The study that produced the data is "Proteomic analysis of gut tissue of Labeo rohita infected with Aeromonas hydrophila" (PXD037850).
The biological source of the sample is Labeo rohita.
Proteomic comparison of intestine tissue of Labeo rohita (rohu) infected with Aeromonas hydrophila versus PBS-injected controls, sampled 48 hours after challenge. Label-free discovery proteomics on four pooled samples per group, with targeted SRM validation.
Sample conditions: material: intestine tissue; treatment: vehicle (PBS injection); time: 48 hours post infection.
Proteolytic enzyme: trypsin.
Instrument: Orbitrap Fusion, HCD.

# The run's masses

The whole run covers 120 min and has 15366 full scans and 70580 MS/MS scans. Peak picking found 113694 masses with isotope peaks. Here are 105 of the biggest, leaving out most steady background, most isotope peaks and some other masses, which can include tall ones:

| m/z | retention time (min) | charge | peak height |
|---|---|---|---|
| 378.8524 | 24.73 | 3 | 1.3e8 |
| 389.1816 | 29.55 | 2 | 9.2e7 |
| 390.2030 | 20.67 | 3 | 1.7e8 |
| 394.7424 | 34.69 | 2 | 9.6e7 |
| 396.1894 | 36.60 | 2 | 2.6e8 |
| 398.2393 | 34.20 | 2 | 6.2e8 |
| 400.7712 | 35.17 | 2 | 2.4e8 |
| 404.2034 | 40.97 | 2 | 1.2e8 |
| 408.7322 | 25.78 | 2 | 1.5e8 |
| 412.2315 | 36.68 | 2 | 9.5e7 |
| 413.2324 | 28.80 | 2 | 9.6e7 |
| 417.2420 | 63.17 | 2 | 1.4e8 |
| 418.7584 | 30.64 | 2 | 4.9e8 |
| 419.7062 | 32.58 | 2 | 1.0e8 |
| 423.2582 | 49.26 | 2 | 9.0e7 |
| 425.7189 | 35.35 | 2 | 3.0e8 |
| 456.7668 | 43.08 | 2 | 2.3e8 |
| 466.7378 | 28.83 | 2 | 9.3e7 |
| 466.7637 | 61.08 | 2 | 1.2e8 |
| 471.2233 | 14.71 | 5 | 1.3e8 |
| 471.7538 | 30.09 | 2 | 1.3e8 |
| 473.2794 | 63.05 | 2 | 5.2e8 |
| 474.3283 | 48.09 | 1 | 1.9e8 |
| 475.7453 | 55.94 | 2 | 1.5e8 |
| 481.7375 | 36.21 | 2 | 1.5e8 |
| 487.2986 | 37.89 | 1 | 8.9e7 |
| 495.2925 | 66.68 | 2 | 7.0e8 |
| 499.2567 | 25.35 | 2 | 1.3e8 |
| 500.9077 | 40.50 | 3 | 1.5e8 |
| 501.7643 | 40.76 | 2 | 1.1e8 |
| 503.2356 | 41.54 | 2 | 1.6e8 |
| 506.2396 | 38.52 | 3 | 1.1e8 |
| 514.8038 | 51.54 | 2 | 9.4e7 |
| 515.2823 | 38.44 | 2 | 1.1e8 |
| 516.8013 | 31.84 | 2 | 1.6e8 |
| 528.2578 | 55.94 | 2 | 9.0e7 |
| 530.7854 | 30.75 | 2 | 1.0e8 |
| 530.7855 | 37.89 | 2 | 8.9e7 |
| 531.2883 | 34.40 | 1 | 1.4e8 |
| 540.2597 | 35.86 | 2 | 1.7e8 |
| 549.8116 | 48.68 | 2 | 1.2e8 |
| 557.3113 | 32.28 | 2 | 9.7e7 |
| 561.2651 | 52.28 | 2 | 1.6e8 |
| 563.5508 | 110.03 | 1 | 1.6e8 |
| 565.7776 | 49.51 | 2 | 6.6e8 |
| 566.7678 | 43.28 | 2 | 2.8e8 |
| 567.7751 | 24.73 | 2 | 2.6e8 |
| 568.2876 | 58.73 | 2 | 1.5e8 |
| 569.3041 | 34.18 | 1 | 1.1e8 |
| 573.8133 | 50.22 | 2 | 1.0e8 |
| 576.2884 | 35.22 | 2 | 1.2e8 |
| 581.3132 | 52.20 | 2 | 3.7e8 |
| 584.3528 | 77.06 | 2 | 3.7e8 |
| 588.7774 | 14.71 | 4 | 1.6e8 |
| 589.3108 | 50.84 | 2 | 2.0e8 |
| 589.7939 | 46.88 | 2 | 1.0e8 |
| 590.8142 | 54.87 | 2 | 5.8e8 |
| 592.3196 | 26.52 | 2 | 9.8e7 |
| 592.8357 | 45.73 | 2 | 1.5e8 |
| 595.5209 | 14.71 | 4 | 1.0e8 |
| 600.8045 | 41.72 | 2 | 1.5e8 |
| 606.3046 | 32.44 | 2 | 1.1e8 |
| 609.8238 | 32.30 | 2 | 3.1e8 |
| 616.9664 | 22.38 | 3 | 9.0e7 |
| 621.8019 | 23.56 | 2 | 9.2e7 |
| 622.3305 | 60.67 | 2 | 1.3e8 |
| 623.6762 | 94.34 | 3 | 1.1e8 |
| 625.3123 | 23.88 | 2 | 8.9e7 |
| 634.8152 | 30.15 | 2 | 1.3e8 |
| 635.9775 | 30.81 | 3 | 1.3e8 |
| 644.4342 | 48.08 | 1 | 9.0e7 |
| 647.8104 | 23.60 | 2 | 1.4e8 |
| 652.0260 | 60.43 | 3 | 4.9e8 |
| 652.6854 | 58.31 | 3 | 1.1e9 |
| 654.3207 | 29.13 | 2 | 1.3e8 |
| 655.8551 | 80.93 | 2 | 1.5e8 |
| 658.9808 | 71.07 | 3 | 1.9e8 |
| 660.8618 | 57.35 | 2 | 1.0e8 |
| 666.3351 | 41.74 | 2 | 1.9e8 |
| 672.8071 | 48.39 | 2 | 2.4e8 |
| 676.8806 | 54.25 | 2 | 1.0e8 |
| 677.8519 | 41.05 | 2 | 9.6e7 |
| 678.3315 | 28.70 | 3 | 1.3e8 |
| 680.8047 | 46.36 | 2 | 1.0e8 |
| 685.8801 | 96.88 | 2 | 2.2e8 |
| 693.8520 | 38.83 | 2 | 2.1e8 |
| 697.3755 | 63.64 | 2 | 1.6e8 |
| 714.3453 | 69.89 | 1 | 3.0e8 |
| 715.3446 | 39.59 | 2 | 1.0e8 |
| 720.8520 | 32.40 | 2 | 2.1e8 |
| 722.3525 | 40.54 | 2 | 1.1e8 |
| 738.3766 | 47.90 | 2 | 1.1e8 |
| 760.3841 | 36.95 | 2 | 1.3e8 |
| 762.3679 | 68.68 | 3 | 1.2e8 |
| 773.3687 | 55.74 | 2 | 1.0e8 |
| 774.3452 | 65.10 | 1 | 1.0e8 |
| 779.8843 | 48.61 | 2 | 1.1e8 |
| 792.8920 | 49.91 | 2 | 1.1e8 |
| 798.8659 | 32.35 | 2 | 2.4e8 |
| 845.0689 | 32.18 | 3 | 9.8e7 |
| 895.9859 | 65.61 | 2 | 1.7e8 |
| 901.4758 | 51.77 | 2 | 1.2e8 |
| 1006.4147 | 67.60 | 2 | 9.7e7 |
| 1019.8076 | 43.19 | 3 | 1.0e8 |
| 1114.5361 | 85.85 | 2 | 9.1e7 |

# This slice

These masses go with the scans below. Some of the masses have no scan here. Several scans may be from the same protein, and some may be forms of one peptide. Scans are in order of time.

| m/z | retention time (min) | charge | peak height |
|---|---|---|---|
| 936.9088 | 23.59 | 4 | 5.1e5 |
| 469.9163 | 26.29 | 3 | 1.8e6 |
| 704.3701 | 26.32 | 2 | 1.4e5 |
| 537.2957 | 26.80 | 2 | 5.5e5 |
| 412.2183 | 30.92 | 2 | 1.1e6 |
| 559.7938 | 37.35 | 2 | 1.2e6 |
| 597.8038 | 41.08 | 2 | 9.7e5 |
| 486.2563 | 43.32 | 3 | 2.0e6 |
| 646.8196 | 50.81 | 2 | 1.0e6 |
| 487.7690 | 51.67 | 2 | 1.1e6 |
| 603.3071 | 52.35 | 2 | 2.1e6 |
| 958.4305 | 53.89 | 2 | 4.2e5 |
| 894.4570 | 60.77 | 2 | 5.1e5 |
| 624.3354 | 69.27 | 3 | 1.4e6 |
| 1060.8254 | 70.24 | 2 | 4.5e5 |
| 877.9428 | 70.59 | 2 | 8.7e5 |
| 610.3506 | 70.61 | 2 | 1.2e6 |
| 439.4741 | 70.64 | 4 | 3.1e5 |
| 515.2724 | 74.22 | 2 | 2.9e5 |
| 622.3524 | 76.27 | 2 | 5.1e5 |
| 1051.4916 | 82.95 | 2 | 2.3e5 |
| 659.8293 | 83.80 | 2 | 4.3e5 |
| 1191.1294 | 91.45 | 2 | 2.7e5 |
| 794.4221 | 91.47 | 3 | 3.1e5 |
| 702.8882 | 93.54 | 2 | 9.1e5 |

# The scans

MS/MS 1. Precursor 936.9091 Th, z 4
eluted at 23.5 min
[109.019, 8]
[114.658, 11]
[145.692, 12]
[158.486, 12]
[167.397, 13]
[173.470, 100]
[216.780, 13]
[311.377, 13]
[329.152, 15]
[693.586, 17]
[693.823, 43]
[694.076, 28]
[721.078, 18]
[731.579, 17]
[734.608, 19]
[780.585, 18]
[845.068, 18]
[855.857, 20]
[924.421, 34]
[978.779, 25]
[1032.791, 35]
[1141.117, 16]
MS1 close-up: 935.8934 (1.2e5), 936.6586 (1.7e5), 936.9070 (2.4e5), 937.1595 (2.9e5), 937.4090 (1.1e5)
Assignments: no ion series assigned
Suggested sequence: unidentified

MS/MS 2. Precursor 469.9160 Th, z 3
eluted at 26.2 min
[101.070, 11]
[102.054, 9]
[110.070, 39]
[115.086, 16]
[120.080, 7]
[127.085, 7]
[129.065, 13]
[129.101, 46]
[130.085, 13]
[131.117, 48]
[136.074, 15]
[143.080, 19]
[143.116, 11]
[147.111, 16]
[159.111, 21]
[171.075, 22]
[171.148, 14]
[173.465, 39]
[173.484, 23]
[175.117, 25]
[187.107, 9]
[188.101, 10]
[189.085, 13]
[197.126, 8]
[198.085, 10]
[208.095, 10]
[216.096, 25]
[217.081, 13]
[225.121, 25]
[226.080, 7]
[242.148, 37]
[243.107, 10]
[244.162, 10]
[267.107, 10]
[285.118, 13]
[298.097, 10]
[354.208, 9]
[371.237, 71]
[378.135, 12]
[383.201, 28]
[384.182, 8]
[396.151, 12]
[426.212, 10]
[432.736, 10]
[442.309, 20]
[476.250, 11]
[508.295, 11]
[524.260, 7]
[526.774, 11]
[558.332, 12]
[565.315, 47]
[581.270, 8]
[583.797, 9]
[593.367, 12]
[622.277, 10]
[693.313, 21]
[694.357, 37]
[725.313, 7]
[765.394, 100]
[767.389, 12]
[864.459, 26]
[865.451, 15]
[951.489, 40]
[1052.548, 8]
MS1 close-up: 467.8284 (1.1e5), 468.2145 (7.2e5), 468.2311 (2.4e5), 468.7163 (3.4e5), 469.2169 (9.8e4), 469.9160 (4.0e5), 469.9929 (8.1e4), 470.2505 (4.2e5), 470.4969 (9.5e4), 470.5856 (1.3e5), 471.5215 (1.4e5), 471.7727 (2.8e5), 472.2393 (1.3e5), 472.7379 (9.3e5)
Assignments: 175.117 y1+; 371.237 y3+; 508.295 y4+; 565.315 y5+; 694.357 y6+; 765.394 y7+; 383.201 y7++; 864.459 y8+; 432.736 y8++; 951.489 y9+; 476.250 y9++; 1052.548 y10+; 526.774 y10++; 583.797 y11++; 242.148 b2+; 354.208 y3-NH3+; 225.121 b2-NH3+; 159.111 int SV-CO; 171.075 int TS-H2O; 187.107 int SV; 188.101 int NT-CO; 189.085 int TS; 197.126 int PV; 198.085 int NT-H2O; 216.096 int NT; 243.107 int QN; 101.070 imm Q; 102.054 imm E; 110.070 imm H
Suggested sequence: LQNTSVAEGHPVR
Est. probability: 0.99
Source protein: Palladin isoform X4 (ROHU_027557, A0A498MDT9)

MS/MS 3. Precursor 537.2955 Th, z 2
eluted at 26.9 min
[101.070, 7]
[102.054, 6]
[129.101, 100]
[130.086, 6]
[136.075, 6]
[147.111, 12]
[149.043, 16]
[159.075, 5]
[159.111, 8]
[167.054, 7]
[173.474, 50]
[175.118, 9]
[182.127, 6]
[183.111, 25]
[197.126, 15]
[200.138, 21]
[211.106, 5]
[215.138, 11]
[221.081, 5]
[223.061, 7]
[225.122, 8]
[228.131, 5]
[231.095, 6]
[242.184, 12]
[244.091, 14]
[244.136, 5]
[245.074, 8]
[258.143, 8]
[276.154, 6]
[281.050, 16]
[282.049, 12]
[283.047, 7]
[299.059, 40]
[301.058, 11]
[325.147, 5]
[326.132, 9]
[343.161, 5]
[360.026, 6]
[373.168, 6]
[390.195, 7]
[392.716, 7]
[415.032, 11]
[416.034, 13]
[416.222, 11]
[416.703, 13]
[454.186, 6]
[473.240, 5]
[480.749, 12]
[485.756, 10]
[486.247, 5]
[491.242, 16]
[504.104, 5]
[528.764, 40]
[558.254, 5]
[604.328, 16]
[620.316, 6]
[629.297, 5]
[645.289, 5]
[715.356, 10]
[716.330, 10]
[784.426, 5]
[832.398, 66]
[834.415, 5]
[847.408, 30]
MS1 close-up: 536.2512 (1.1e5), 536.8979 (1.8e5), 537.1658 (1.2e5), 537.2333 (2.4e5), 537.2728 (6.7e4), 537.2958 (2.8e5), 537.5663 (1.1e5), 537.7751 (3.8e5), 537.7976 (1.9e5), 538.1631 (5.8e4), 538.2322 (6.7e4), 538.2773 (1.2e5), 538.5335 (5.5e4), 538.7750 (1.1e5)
Assignments: no ion series assigned
Suggested sequence: none found

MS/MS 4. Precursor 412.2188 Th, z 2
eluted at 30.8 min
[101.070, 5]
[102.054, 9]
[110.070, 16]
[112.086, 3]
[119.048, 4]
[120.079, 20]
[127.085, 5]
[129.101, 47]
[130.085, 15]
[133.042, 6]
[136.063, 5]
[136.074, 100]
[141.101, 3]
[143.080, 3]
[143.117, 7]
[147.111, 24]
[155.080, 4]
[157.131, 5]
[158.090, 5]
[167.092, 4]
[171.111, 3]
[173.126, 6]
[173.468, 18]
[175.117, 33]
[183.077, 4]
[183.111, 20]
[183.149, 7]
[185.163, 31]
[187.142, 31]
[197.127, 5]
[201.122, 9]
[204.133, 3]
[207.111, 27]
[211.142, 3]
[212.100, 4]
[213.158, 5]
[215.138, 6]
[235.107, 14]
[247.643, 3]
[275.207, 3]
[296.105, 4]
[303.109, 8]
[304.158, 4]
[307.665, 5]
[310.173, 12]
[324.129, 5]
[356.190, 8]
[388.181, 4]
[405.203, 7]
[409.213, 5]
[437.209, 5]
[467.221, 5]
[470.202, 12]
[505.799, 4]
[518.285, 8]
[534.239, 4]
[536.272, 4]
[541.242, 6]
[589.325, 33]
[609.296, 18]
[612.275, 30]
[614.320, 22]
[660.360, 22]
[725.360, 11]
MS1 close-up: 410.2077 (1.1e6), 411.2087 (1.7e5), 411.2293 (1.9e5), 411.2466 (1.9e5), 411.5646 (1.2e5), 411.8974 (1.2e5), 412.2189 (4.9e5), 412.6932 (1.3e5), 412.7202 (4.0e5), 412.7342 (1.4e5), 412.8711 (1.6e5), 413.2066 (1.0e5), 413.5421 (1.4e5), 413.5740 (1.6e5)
Assignments: 175.117 y1+; 304.158 y2+; 405.203 y3+; 518.285 y4+; 589.325 y5+; 660.360 y6+; 235.107 b2+; 158.090 y1-NH3+; 388.181 y3-NH3+; 207.111 a2+; 102.054 imm E; 112.086 imm R-NH3; 136.074 imm Y
Suggested sequence: YAALTER
Est. probability: 0.99
Source protein: Palladin isoform X4 (ROHU_027557, A0A498MDT9)
Another precursor seems to contribute: VLAAC[Carbamidomethyl]YK [z=2] - 147.111 y1+; 213.158 b2+; 310.173 y2+; 470.202 y3+; 541.242 y4+; 612.275 y5+; 725.360 y6+

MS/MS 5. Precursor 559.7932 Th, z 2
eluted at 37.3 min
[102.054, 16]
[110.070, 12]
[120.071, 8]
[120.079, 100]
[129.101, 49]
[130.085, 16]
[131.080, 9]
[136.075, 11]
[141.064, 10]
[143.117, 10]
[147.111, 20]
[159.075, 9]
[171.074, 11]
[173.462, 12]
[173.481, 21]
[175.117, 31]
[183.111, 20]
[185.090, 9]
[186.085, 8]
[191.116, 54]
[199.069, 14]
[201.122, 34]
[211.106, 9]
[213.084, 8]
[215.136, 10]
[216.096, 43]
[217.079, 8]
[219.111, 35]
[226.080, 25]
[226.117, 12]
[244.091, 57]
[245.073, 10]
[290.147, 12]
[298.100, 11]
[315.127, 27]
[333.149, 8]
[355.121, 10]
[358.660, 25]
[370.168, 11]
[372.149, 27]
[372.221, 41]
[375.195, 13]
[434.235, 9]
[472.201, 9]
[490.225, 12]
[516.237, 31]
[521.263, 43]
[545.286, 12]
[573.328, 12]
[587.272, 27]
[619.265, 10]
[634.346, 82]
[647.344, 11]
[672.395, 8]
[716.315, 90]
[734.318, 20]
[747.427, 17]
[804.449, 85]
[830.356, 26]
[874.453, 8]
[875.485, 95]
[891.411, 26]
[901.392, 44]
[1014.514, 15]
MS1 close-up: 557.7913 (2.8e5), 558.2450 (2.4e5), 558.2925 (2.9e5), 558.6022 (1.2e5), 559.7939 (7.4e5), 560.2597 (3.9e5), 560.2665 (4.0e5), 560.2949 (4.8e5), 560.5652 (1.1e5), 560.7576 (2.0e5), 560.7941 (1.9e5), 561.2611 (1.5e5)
Assignments: 175.117 y1+; 434.235 y4+; 521.263 y5+; 634.346 y6+; 747.427 y7+; 804.449 y8+; 875.485 y9+; 244.091 b2+; 315.127 b3+; 372.149 b4+; 226.080 b2-H2O+; 298.100 b3-NH3+; 355.121 b4-NH3+; 216.096 a2+; 102.054 imm E
Suggested sequence: NEAGIISSTAR
Est. probability: 0.99
Source protein: Palladin isoform X4 (ROHU_027557, A0A498MDT9)

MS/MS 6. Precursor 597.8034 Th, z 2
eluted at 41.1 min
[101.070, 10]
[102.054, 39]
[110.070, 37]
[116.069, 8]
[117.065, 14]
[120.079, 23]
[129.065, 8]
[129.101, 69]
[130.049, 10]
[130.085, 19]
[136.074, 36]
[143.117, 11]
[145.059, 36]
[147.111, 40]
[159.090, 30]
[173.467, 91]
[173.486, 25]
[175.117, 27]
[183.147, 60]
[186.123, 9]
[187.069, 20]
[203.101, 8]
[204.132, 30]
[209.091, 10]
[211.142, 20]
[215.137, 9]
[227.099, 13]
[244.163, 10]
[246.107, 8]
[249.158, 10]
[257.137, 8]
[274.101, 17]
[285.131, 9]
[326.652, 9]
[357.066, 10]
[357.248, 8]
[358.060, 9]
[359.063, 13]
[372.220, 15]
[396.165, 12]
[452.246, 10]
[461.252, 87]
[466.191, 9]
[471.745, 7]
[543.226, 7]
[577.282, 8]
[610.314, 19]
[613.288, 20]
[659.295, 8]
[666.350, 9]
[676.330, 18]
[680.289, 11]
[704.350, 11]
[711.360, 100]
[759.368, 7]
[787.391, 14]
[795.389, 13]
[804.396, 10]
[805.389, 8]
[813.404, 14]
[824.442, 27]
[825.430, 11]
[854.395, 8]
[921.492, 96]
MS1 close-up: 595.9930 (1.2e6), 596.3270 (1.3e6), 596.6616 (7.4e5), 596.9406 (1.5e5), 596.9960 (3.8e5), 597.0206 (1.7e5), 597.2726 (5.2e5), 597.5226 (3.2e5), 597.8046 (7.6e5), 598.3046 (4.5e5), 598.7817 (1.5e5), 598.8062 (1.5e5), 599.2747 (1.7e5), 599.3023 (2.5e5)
Assignments: 147.111 y1+; 610.314 y5+; 711.360 y6+; 824.442 y7+; 921.492 y8+; 461.252 y8++; 145.059 b2+; 274.101 b3+; 129.101 y1-H2O+; 130.085 y1-NH3+; 452.246 y8-H2O++; 117.065 a2+; 246.107 a3+; 466.191 int TSNY; 102.054 imm E; 136.074 imm Y
Suggested sequence: SGEPITSNYVK
Est. probability: 0.99
Source protein: ATP-dependent 6-phosphofructokinase (H4Q32_008612, A0ABQ8MDE4)

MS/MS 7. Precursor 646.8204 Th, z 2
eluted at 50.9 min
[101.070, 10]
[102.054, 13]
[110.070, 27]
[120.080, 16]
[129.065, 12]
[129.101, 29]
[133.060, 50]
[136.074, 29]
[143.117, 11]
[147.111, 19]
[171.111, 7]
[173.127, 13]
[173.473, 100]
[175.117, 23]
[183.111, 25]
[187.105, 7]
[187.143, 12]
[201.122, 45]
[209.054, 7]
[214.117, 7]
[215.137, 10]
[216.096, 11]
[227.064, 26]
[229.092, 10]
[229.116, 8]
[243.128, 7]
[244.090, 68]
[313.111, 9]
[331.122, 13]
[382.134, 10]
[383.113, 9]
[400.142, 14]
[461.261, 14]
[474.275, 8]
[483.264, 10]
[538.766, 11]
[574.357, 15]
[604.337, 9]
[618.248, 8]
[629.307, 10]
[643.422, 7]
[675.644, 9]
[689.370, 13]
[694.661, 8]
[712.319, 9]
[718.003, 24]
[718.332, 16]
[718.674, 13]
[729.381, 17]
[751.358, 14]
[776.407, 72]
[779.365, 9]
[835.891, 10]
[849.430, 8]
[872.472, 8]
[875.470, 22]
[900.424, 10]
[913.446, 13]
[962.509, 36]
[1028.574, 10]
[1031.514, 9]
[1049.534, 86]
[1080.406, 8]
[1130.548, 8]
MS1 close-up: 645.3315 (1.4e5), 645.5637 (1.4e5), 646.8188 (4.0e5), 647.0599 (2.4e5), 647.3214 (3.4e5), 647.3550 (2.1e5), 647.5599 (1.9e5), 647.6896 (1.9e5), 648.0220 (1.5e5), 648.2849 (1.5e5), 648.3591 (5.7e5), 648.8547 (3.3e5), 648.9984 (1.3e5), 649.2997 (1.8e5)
Assignments: 147.111 y1+; 461.261 y4+; 574.357 y5+; 689.370 y6+; 776.407 y7+; 875.470 y8+; 962.509 y9+; 1049.534 y10+; 244.090 b2+; 331.122 b3+; 129.101 y1-H2O+; 1031.514 y10-H2O+; 227.064 b2-NH3+; 313.111 b3-H2O+; 400.142 b4-H2O+; 216.096 a2+; 101.070 imm Q
Suggested sequence: DQSSVSDLNSLK
Est. probability: 0.99
Source protein: PRKCA-binding protein (ROHU_027171, A0A498M7Q3)

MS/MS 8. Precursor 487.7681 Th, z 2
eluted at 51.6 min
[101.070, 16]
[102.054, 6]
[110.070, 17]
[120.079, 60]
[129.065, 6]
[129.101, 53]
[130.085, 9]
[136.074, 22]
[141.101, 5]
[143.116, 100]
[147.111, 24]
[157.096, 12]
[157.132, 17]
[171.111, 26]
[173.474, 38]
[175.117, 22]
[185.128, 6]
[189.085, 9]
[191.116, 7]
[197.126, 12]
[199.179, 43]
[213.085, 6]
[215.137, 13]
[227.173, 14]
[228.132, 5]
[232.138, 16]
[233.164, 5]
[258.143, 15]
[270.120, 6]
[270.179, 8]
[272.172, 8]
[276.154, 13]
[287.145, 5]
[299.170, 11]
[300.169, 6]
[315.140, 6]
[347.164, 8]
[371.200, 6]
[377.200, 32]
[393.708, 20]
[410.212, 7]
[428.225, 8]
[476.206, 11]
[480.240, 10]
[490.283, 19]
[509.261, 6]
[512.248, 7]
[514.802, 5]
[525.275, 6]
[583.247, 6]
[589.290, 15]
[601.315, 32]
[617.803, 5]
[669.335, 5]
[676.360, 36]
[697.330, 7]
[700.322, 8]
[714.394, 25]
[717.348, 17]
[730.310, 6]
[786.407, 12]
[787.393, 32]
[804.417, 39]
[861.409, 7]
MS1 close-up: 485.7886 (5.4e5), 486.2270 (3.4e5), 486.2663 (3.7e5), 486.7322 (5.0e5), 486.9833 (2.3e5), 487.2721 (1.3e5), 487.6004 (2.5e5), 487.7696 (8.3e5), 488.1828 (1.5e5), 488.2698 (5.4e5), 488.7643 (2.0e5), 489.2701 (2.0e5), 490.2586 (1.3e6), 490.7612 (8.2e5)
Assignments: 147.111 y1+; 276.154 y2+; 377.200 y3+; 490.283 y4+; 676.360 y5+; 804.417 y6+; 171.111 b2+; 299.170 b3+; 129.101 y1-H2O+; 130.085 y1-NH3+; 258.143 y2-H2O+; 786.407 y6-H2O+; 787.393 y6-NH3+; 393.708 y6-H2O++; 143.116 a2+; 428.225 int QWL; 101.070 imm Q; 102.054 imm E
Suggested sequence: AVQWLTEK
Est. probability: 0.99
Source protein: ATP-dependent 6-phosphofructokinase (H4Q32_008612, A0ABQ8MDE4)

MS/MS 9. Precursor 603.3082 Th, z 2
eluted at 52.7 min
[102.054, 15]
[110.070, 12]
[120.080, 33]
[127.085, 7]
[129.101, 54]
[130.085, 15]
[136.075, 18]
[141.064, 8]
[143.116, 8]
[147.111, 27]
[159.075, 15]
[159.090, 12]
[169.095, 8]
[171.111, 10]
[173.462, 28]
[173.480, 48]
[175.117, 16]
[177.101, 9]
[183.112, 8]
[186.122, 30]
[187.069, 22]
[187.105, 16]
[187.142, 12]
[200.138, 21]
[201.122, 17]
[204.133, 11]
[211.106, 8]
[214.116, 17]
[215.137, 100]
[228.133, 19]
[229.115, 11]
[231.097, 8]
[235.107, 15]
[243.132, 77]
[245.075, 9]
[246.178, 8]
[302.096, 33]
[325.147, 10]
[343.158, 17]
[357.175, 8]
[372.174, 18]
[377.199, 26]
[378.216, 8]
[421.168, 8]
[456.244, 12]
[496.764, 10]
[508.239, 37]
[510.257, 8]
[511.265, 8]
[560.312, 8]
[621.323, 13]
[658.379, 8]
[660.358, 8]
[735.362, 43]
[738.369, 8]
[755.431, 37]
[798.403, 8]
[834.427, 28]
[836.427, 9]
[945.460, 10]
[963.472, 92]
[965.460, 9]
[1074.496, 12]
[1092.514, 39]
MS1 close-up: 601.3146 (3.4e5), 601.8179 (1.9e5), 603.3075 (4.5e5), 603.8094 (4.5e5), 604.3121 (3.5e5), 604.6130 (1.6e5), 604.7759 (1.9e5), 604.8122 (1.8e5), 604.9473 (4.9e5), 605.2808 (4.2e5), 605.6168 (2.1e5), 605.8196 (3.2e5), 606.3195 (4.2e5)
Assignments: 147.111 y1+; 377.199 y3+; 508.239 y4+; 621.323 y5+; 735.362 y6+; 834.427 y7+; 963.472 y8+; 1092.514 y9+; 243.132 b2+; 372.174 b3+; 129.101 y1-H2O+; 130.085 y1-NH3+; 945.460 y8-H2O+; 1074.496 y9-H2O+; 215.137 a2+; 186.122 int VN-CO; 200.138 int NI-CO; 201.122 int EV-CO; 211.106 int EV-H2O; 214.116 int VN; 228.133 int NI; 229.115 int EV; 231.097 int TE; 325.147 int EVN-H2O; 343.158 int EVN; 456.244 int EVNI; 102.054 imm E
Suggested sequence: IEEVNIMTEK
Est. probability: 0.99
Source protein: Gastrula zinc finger-like isoform X6 (ROHU_029962, A0A498M1I6)

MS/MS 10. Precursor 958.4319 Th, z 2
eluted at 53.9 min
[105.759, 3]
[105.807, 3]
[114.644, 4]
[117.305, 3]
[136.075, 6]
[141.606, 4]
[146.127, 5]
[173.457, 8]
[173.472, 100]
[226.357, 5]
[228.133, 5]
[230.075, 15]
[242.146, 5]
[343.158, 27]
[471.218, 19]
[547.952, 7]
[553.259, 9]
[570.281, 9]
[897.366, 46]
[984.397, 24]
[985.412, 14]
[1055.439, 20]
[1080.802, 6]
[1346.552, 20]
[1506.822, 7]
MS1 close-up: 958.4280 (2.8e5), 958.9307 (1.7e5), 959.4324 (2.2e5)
Assignments: 897.366 y8+; 984.397 y9+; 1055.439 y10+; 1346.552 y12+; 230.075 b2+; 343.158 b3+; 471.218 b4+; 570.281 b5+; 553.259 b5-NH3+; 228.133 int QV; 242.146 int LQ; 136.075 imm Y
Suggested sequence: NDLQVYQASPGGC[Carbamidomethyl]YDTK
Est. probability: 0.90
Source protein: PRKCA-binding protein (ROHU_027171, A0A498M7Q3)

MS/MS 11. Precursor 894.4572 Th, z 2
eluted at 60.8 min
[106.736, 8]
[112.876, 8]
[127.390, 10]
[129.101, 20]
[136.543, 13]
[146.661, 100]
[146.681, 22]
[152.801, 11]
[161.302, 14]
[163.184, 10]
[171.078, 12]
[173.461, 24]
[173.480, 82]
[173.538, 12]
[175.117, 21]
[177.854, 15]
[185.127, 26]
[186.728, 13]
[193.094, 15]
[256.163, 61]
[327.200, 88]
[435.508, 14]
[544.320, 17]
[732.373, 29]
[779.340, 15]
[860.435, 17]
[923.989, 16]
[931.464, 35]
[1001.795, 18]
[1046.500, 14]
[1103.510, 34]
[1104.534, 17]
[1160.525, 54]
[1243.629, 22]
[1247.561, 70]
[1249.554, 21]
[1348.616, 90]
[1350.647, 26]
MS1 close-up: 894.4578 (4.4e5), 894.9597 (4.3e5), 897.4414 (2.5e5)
Assignments: 175.117 y1+; 544.320 y5+; 732.373 y7+; 860.435 y8+; 931.464 y9+; 1046.500 y10+; 1103.510 y11+; 1160.525 y12+; 1247.561 y13+; 1348.616 y14+; 185.127 b2+; 256.163 b3+; 327.200 b4+
Suggested sequence: AIAALTSGGDAQGMNAAIR
Est. probability: 0.99
Source protein: ATP-dependent 6-phosphofructokinase (H4Q32_008612, A0ABQ8MDE4)

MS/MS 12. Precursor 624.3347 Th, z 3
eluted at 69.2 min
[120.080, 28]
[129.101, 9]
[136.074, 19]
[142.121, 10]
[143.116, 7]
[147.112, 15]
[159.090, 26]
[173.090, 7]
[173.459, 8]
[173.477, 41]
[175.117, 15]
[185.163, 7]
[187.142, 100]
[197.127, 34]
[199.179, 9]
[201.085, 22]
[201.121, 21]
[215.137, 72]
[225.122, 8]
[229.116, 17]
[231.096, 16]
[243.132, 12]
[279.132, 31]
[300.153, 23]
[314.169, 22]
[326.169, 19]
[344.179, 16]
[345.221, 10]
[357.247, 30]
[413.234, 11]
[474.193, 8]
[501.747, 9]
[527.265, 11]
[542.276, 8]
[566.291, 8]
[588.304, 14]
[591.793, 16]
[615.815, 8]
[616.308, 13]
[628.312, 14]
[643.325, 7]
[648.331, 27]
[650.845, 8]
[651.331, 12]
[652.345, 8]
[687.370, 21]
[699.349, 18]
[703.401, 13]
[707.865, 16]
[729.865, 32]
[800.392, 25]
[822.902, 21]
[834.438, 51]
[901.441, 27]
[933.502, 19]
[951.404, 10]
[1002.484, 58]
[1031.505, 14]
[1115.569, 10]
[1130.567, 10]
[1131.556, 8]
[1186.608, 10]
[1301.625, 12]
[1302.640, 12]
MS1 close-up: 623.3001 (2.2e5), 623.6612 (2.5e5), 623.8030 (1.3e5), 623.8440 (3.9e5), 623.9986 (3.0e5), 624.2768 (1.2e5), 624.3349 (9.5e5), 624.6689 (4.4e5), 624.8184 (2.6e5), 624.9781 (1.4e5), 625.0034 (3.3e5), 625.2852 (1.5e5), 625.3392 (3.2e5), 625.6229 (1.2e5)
Assignments: 175.117 y1+; 527.265 y4+; 628.312 y5+; 699.349 y6+; 800.392 y7+; 901.441 y8+; 1002.484 y9+; 501.747 y9++; 1115.569 y10+; 1186.608 y11+; 1301.625 y12+; 707.865 y13++; 215.137 b2+; 344.179 b3+; 197.127 b2-H2O+; 326.169 b3-H2O+; 187.142 a2+; 300.153 int IDA; 413.234 int IIDA; 1302.640 y12+ isotope
Suggested sequence: ITEIIDAITTTATSHQR
Est. probability: 0.99
Source protein: ATP-dependent 6-phosphofructokinase (H4Q32_008612, A0ABQ8MDE4)

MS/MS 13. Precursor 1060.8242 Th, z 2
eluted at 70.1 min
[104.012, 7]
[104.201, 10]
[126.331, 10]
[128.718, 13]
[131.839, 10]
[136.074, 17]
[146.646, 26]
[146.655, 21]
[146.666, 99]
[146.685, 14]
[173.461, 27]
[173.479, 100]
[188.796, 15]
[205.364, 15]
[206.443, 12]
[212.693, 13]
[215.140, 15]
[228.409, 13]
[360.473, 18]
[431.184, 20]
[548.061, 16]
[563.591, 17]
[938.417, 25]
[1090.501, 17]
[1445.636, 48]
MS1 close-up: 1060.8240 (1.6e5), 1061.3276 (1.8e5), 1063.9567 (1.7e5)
Assignments: no ion series assigned
Suggested sequence: no reliable match

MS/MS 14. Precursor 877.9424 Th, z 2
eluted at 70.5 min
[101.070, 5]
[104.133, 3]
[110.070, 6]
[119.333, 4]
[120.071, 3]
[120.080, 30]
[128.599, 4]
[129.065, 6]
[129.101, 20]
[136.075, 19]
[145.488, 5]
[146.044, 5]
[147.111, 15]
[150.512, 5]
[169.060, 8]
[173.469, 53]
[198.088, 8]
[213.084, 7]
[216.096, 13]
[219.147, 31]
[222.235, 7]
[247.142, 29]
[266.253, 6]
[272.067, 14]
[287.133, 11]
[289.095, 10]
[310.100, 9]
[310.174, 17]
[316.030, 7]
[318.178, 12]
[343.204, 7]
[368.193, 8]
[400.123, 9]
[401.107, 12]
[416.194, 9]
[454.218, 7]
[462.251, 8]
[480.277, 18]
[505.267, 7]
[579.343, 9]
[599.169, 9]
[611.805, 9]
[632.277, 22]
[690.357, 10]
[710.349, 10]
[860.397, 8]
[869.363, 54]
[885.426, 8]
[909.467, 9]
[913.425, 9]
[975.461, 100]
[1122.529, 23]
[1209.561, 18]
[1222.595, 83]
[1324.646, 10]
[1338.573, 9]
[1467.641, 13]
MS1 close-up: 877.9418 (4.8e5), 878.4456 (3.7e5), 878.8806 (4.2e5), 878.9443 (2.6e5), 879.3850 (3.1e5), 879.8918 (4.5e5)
Assignments: 147.111 y1+; 310.174 y2+; 480.277 y4+; 579.343 y5+; 1222.595 y11+; 611.805 y11++; 247.142 b2+; 318.178 b3+; 129.101 y1-H2O+; 710.349 y13-H2O++; 219.147 a2+; 287.133 int ANT; 416.194 int C[Carbamidomethyl]VVG; 120.080 imm F; 136.075 imm Y
Suggested sequence: VFANTPDTAC[Carbamidomethyl]VVGLYK
Est. probability: 0.90
Source protein: ATP-dependent 6-phosphofructokinase (H4Q32_008612, A0ABQ8MDE4)
Another precursor seems to contribute: QC[Carbamidomethyl]EESFPFVC[Carbamidomethyl]EAPR [z=2] - 289.095 b2+; 343.204 y3+; 632.277 y5+; 975.461 y8+; 1122.529 y9+; 1209.561 y10+; 1467.641 y12+

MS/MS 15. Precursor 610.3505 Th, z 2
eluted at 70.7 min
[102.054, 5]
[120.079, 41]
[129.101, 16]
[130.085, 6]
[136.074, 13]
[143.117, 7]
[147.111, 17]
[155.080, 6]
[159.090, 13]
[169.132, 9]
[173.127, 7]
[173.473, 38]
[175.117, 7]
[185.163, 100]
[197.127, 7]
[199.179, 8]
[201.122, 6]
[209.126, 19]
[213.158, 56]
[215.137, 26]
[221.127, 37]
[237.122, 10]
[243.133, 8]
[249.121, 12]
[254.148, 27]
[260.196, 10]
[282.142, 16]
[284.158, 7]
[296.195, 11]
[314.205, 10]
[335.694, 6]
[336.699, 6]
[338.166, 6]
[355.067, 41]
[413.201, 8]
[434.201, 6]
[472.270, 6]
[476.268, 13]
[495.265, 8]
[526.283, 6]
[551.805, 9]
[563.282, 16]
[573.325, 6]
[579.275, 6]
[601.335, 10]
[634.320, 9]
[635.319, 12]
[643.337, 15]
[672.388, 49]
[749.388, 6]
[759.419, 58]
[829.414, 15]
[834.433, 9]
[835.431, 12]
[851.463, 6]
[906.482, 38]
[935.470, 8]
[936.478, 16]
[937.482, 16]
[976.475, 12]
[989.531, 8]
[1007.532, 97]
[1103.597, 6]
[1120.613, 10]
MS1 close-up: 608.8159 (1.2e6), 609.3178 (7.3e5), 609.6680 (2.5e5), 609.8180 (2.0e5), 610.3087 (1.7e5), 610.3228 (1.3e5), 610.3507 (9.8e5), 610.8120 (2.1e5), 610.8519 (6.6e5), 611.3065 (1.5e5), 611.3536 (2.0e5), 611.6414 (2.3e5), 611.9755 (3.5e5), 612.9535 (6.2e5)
Assignments: 147.111 y1+; 260.196 y2+; 476.268 y4+; 672.388 y6+; 336.699 y6++; 759.419 y7+; 906.482 y8+; 1007.532 y9+; 1120.613 y10+; 213.158 b2+; 314.205 b3+; 129.101 y1-H2O+; 130.085 y1-NH3+; 989.531 y9-H2O+; 495.265 y9-H2O++; 1103.597 y10-NH3+; 551.805 y10-H2O++; 296.195 b3-H2O+; 185.163 a2+; 601.335 p-H2O++; 169.132 int PV-CO; 197.127 int PV; 215.137 int LT; 221.127 int TF-CO; 243.133 int EL; 249.121 int TF; 284.158 int SPV; 413.201 int PVSE; 526.283 int PVSEL; 102.054 imm E; 120.079 imm F
Suggested sequence: VLTFSPVSELK
Est. probability: 0.99
Source protein: ATP-dependent 6-phosphofructokinase (H4Q32_008612, A0ABQ8MDE4)

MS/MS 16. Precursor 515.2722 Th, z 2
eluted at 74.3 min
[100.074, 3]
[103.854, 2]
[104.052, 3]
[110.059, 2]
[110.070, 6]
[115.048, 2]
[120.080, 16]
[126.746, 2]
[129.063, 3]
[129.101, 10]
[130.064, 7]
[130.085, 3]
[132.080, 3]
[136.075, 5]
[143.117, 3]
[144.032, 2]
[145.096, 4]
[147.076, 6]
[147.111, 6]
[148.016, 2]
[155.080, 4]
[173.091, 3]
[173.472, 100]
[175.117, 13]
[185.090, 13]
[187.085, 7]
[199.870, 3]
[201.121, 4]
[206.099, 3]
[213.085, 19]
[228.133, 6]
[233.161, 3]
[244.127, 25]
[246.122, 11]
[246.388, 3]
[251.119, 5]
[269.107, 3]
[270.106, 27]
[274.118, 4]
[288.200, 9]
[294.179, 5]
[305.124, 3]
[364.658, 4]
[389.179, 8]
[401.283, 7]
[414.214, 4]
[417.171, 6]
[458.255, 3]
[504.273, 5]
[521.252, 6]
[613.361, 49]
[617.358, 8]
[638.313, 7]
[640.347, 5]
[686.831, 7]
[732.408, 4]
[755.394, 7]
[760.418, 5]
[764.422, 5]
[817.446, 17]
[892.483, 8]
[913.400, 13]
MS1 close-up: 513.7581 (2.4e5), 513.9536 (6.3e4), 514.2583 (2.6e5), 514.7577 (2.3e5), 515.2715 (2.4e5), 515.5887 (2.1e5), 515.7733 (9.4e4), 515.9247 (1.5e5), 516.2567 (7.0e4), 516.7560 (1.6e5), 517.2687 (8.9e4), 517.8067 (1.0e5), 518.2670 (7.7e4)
Assignments: 175.117 y1+; 288.200 y2+; 401.283 y3+; 613.361 y5+; 817.446 y7+; 213.085 b2+; 270.106 b3+; 417.171 b4+; 185.090 a2+; 389.179 a4+; 120.080 imm F
Suggested sequence: DPGFPDIIR
Est. probability: 0.99
Source protein: Transmembrane 9 superfamily member (ROHU_013196, A0A498LA46)

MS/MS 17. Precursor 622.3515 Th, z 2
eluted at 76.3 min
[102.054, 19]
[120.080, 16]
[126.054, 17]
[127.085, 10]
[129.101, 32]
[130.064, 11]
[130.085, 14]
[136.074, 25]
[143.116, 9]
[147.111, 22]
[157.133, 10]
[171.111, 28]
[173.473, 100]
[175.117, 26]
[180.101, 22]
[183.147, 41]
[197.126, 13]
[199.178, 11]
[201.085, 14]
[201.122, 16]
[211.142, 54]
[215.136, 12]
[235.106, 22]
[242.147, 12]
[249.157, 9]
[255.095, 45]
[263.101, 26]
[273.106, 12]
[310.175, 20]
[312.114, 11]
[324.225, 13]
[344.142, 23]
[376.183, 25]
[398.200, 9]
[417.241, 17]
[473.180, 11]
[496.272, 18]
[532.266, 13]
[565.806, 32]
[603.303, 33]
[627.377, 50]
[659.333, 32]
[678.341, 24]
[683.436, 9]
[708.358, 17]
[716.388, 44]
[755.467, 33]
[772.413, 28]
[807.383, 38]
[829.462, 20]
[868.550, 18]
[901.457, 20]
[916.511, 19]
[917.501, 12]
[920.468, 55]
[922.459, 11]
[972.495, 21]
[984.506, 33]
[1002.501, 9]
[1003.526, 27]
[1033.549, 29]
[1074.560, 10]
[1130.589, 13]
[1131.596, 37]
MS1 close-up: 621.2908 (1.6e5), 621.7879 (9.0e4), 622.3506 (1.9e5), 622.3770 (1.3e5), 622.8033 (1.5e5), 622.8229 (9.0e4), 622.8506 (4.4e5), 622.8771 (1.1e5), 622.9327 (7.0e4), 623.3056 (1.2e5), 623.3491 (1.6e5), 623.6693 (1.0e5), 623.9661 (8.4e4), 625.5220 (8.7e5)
Assignments: 147.111 y1+; 678.341 y6+; 807.383 y7+; 920.468 y8+; 1033.549 y9+; 565.806 y10++; 211.142 b2+; 324.225 b3+; 129.101 y1-H2O+; 130.085 y1-NH3+; 183.147 a2+; 102.054 imm E
Suggested sequence: LPLIEAVEMTK
Est. probability: 0.99
Source protein: ATP-dependent 6-phosphofructokinase (H4Q32_008612, A0ABQ8MDE4)
Another precursor seems to contribute: IGASSLLADIER [z=2] - 171.111 b2+; 175.117 y1+; 242.147 b3+; 417.241 y3+; 532.266 y4+; 603.303 y5+; 716.388 y6+; 1003.526 y9+; 1131.596 y11+

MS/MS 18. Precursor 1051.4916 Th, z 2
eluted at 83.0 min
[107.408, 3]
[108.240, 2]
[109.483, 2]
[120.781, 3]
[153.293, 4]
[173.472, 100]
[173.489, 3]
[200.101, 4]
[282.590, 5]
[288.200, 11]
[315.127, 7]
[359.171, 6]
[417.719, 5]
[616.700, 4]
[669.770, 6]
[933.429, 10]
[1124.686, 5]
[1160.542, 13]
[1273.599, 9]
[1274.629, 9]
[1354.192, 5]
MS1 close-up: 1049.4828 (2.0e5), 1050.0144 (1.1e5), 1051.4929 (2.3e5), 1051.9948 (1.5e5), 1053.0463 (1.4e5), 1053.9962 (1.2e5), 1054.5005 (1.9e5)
Assignments: 288.200 y2+; 1160.542 y10+; 200.101 b2+; 315.127 b3+
Suggested sequence: AQDVDNWLNIDENTADIR
Est. probability: 0.90
Source protein: a variant or close relative of Desmoglein-2-like protein (ROHU_037268, A0A498LW50)

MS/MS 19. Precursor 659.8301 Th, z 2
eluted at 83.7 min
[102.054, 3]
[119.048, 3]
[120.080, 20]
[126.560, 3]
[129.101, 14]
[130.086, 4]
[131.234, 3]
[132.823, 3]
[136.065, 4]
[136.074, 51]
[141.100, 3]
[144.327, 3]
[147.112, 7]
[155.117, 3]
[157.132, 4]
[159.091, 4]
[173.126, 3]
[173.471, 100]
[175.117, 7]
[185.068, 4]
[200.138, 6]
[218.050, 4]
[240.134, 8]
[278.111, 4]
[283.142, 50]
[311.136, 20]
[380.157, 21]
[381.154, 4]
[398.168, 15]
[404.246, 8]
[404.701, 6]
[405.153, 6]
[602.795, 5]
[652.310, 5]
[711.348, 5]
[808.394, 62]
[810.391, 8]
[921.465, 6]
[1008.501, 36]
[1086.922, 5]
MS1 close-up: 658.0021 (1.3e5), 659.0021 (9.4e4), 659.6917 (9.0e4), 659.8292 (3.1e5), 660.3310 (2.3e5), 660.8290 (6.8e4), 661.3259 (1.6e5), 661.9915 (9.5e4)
Assignments: 147.112 y1+; 404.246 y4+; 711.348 y6+; 808.394 y7+; 404.701 y7++; 1008.501 y9+; 311.136 b2+; 398.168 b3+; 129.101 y1-H2O+; 130.086 y1-NH3+; 380.157 b3-H2O+; 283.142 a2+; 405.153 int PFC[Carbamidomethyl]; 120.080 imm F; 136.074 imm Y
Suggested sequence: YFSLPFC[Carbamidomethyl]VGTK
Est. probability: 0.99
Source protein: Transmembrane 9 superfamily member (ROHU_013196, A0A498LA46)

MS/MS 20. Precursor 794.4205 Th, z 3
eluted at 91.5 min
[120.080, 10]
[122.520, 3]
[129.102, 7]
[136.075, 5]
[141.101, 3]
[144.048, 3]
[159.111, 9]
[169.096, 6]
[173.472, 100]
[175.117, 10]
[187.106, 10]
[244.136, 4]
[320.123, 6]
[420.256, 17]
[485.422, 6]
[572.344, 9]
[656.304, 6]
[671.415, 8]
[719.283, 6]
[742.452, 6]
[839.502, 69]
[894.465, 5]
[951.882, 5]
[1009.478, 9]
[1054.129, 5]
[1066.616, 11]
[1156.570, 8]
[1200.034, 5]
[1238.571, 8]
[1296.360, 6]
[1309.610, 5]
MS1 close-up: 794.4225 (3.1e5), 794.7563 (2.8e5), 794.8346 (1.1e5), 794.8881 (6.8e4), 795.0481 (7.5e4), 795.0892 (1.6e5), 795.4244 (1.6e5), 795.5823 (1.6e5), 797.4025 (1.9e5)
Assignments: 175.117 y1+; 572.344 y5+; 671.415 y6+; 742.452 y7+; 839.502 y8+; 420.256 y8++; 1066.616 y10+; 187.106 b2+; 169.096 b2-H2O+; 159.111 a2+; 656.304 int PNVDMV
Suggested sequence: SVGDPNVDMVTTVNIPAVAVINR
Est. probability: 0.90
Source protein: Lysosome membrane protein 2 (H4Q32_019817, A0ABQ8LMQ4)

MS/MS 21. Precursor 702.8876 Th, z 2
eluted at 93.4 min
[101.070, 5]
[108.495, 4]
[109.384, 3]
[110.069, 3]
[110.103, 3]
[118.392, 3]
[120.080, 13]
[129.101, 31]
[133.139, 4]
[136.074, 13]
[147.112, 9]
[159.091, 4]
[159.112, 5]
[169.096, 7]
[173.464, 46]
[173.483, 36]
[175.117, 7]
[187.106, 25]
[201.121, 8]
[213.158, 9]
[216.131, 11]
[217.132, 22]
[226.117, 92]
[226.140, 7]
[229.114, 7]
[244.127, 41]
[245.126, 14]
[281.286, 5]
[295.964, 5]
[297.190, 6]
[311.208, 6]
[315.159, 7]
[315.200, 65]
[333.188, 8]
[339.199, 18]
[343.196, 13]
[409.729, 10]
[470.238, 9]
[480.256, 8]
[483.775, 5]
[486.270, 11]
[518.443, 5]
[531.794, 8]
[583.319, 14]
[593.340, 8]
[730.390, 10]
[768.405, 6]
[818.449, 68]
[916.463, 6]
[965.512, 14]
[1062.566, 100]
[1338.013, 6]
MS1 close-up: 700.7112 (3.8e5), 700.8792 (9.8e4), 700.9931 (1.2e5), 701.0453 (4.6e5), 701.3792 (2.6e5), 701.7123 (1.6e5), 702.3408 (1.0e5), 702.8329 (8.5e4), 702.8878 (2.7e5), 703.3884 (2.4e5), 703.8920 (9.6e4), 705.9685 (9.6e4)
Assignments: 147.112 y1+; 333.188 y2+; 480.256 y3+; 593.340 y4+; 818.449 y6+; 409.729 y6++; 965.512 y7+; 1062.566 y8+; 531.794 y8++; 187.106 b2+; 244.127 b3+; 343.196 b4+; 129.101 y1-H2O+; 169.096 b2-H2O+; 226.117 b3-H2O+; 159.112 a2+; 216.131 a3+; 315.200 a4+; 217.132 int PF-CO; 245.126 int PF; 339.199 int PQI; 470.238 int PFPQ; 486.270 int FPQI; 583.319 int PFPQI; 730.390 int PFPQIF; 101.070 imm Q; 120.080 imm F; 159.091 imm W
Suggested sequence: VSGVPFPQIFWK
Est. probability: 0.99
Source protein: Palladin isoform X4 (ROHU_027557, A0A498MDT9)

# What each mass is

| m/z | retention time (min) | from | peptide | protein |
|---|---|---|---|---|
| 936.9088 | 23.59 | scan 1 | unknown | - |
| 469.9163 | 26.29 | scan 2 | LQNTSVAEGHPVR | Palladin isoform X4 (A0A498MDT9) |
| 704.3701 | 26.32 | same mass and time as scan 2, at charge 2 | LQNTSVAEGHPVR | Palladin isoform X4 (A0A498MDT9) |
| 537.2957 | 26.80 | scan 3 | unknown | - |
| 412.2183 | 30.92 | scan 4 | YAALTER | Palladin isoform X4 (A0A498MDT9) |
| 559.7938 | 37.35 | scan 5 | NEAGIISSTAR | Palladin isoform X4 (A0A498MDT9) |
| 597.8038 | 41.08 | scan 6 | SGEPITSNYVK | ATP-dependent 6-phosphofructokinase (A0ABQ8MDE4) |
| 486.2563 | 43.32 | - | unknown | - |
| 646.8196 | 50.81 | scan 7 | DQSSVSDLNSLK | PRKCA-binding protein (A0A498M7Q3) |
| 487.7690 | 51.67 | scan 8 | AVQWLTEK | ATP-dependent 6-phosphofructokinase (A0ABQ8MDE4) |
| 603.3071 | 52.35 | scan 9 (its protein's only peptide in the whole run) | IEEVNIMTEK | Gastrula zinc finger-like isoform X6 (A0A498M1I6) (rests on one peptide) |
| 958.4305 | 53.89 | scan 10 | NDLQVYQASPGGC[Carbamidomethyl]YDTK | PRKCA-binding protein (A0A498M7Q3) |
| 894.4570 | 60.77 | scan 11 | AIAALTSGGDAQGMNAAIR | ATP-dependent 6-phosphofructokinase (A0ABQ8MDE4) |
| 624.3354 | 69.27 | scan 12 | ITEIIDAITTTATSHQR | ATP-dependent 6-phosphofructokinase (A0ABQ8MDE4) |
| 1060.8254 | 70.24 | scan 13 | unknown | - |
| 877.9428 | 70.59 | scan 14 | VFANTPDTAC[Carbamidomethyl]VVGLYK | ATP-dependent 6-phosphofructokinase (A0ABQ8MDE4) |
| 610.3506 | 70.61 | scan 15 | VLTFSPVSELK | ATP-dependent 6-phosphofructokinase (A0ABQ8MDE4) |
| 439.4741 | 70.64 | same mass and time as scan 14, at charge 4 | VFANTPDTAC[Carbamidomethyl]VVGLYK | ATP-dependent 6-phosphofructokinase (A0ABQ8MDE4) |
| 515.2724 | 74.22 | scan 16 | DPGFPDIIR | Transmembrane 9 superfamily member (A0A498LA46) |
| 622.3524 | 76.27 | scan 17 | LPLIEAVEMTK | ATP-dependent 6-phosphofructokinase (A0ABQ8MDE4) |
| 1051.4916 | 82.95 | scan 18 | AQDVDNWLNIDENTADIR | a variant or close relative of Desmoglein-2-like protein (A0A498LW50) |
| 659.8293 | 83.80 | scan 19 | YFSLPFC[Carbamidomethyl]VGTK | Transmembrane 9 superfamily member (A0A498LA46) |
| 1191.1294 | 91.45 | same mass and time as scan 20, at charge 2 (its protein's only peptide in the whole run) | SVGDPNVDMVTTVNIPAVAVINR | Lysosome membrane protein 2 (A0ABQ8LMQ4) (rests on one peptide) |
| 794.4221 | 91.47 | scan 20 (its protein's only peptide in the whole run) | SVGDPNVDMVTTVNIPAVAVINR | Lysosome membrane protein 2 (A0ABQ8LMQ4) (rests on one peptide) |
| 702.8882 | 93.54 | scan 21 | VSGVPFPQIFWK | Palladin isoform X4 (A0A498MDT9) |

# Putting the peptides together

- Scans 2, 4, 5 and 21: 4 peptides of Palladin isoform X4 (ROHU_027557, A0A498MDT9). These scans cover residues 11-23, 28-39, 83-93 and 118-124 of its 150 residues.
- Scans 6, 8, 11, 12, 14, 15 and 17: 7 peptides of ATP-dependent 6-phosphofructokinase (H4Q32_008612, A0ABQ8MDE4). These scans cover residues 52-70, 220-236, 305-315, 381-391, 717-724, 734-749 and 751-761 of its 815 residues.
- Scans 7 and 10: 2 peptides of PRKCA-binding protein (ROHU_027171, A0A498M7Q3). These scans cover residues 777-788 and 814-830 of its 888 residues.
- Scans 16 and 19: 2 peptides of Transmembrane 9 superfamily member (ROHU_013196, A0A498LA46). These scans cover residues 99-107 and 340-350 of its 869 residues.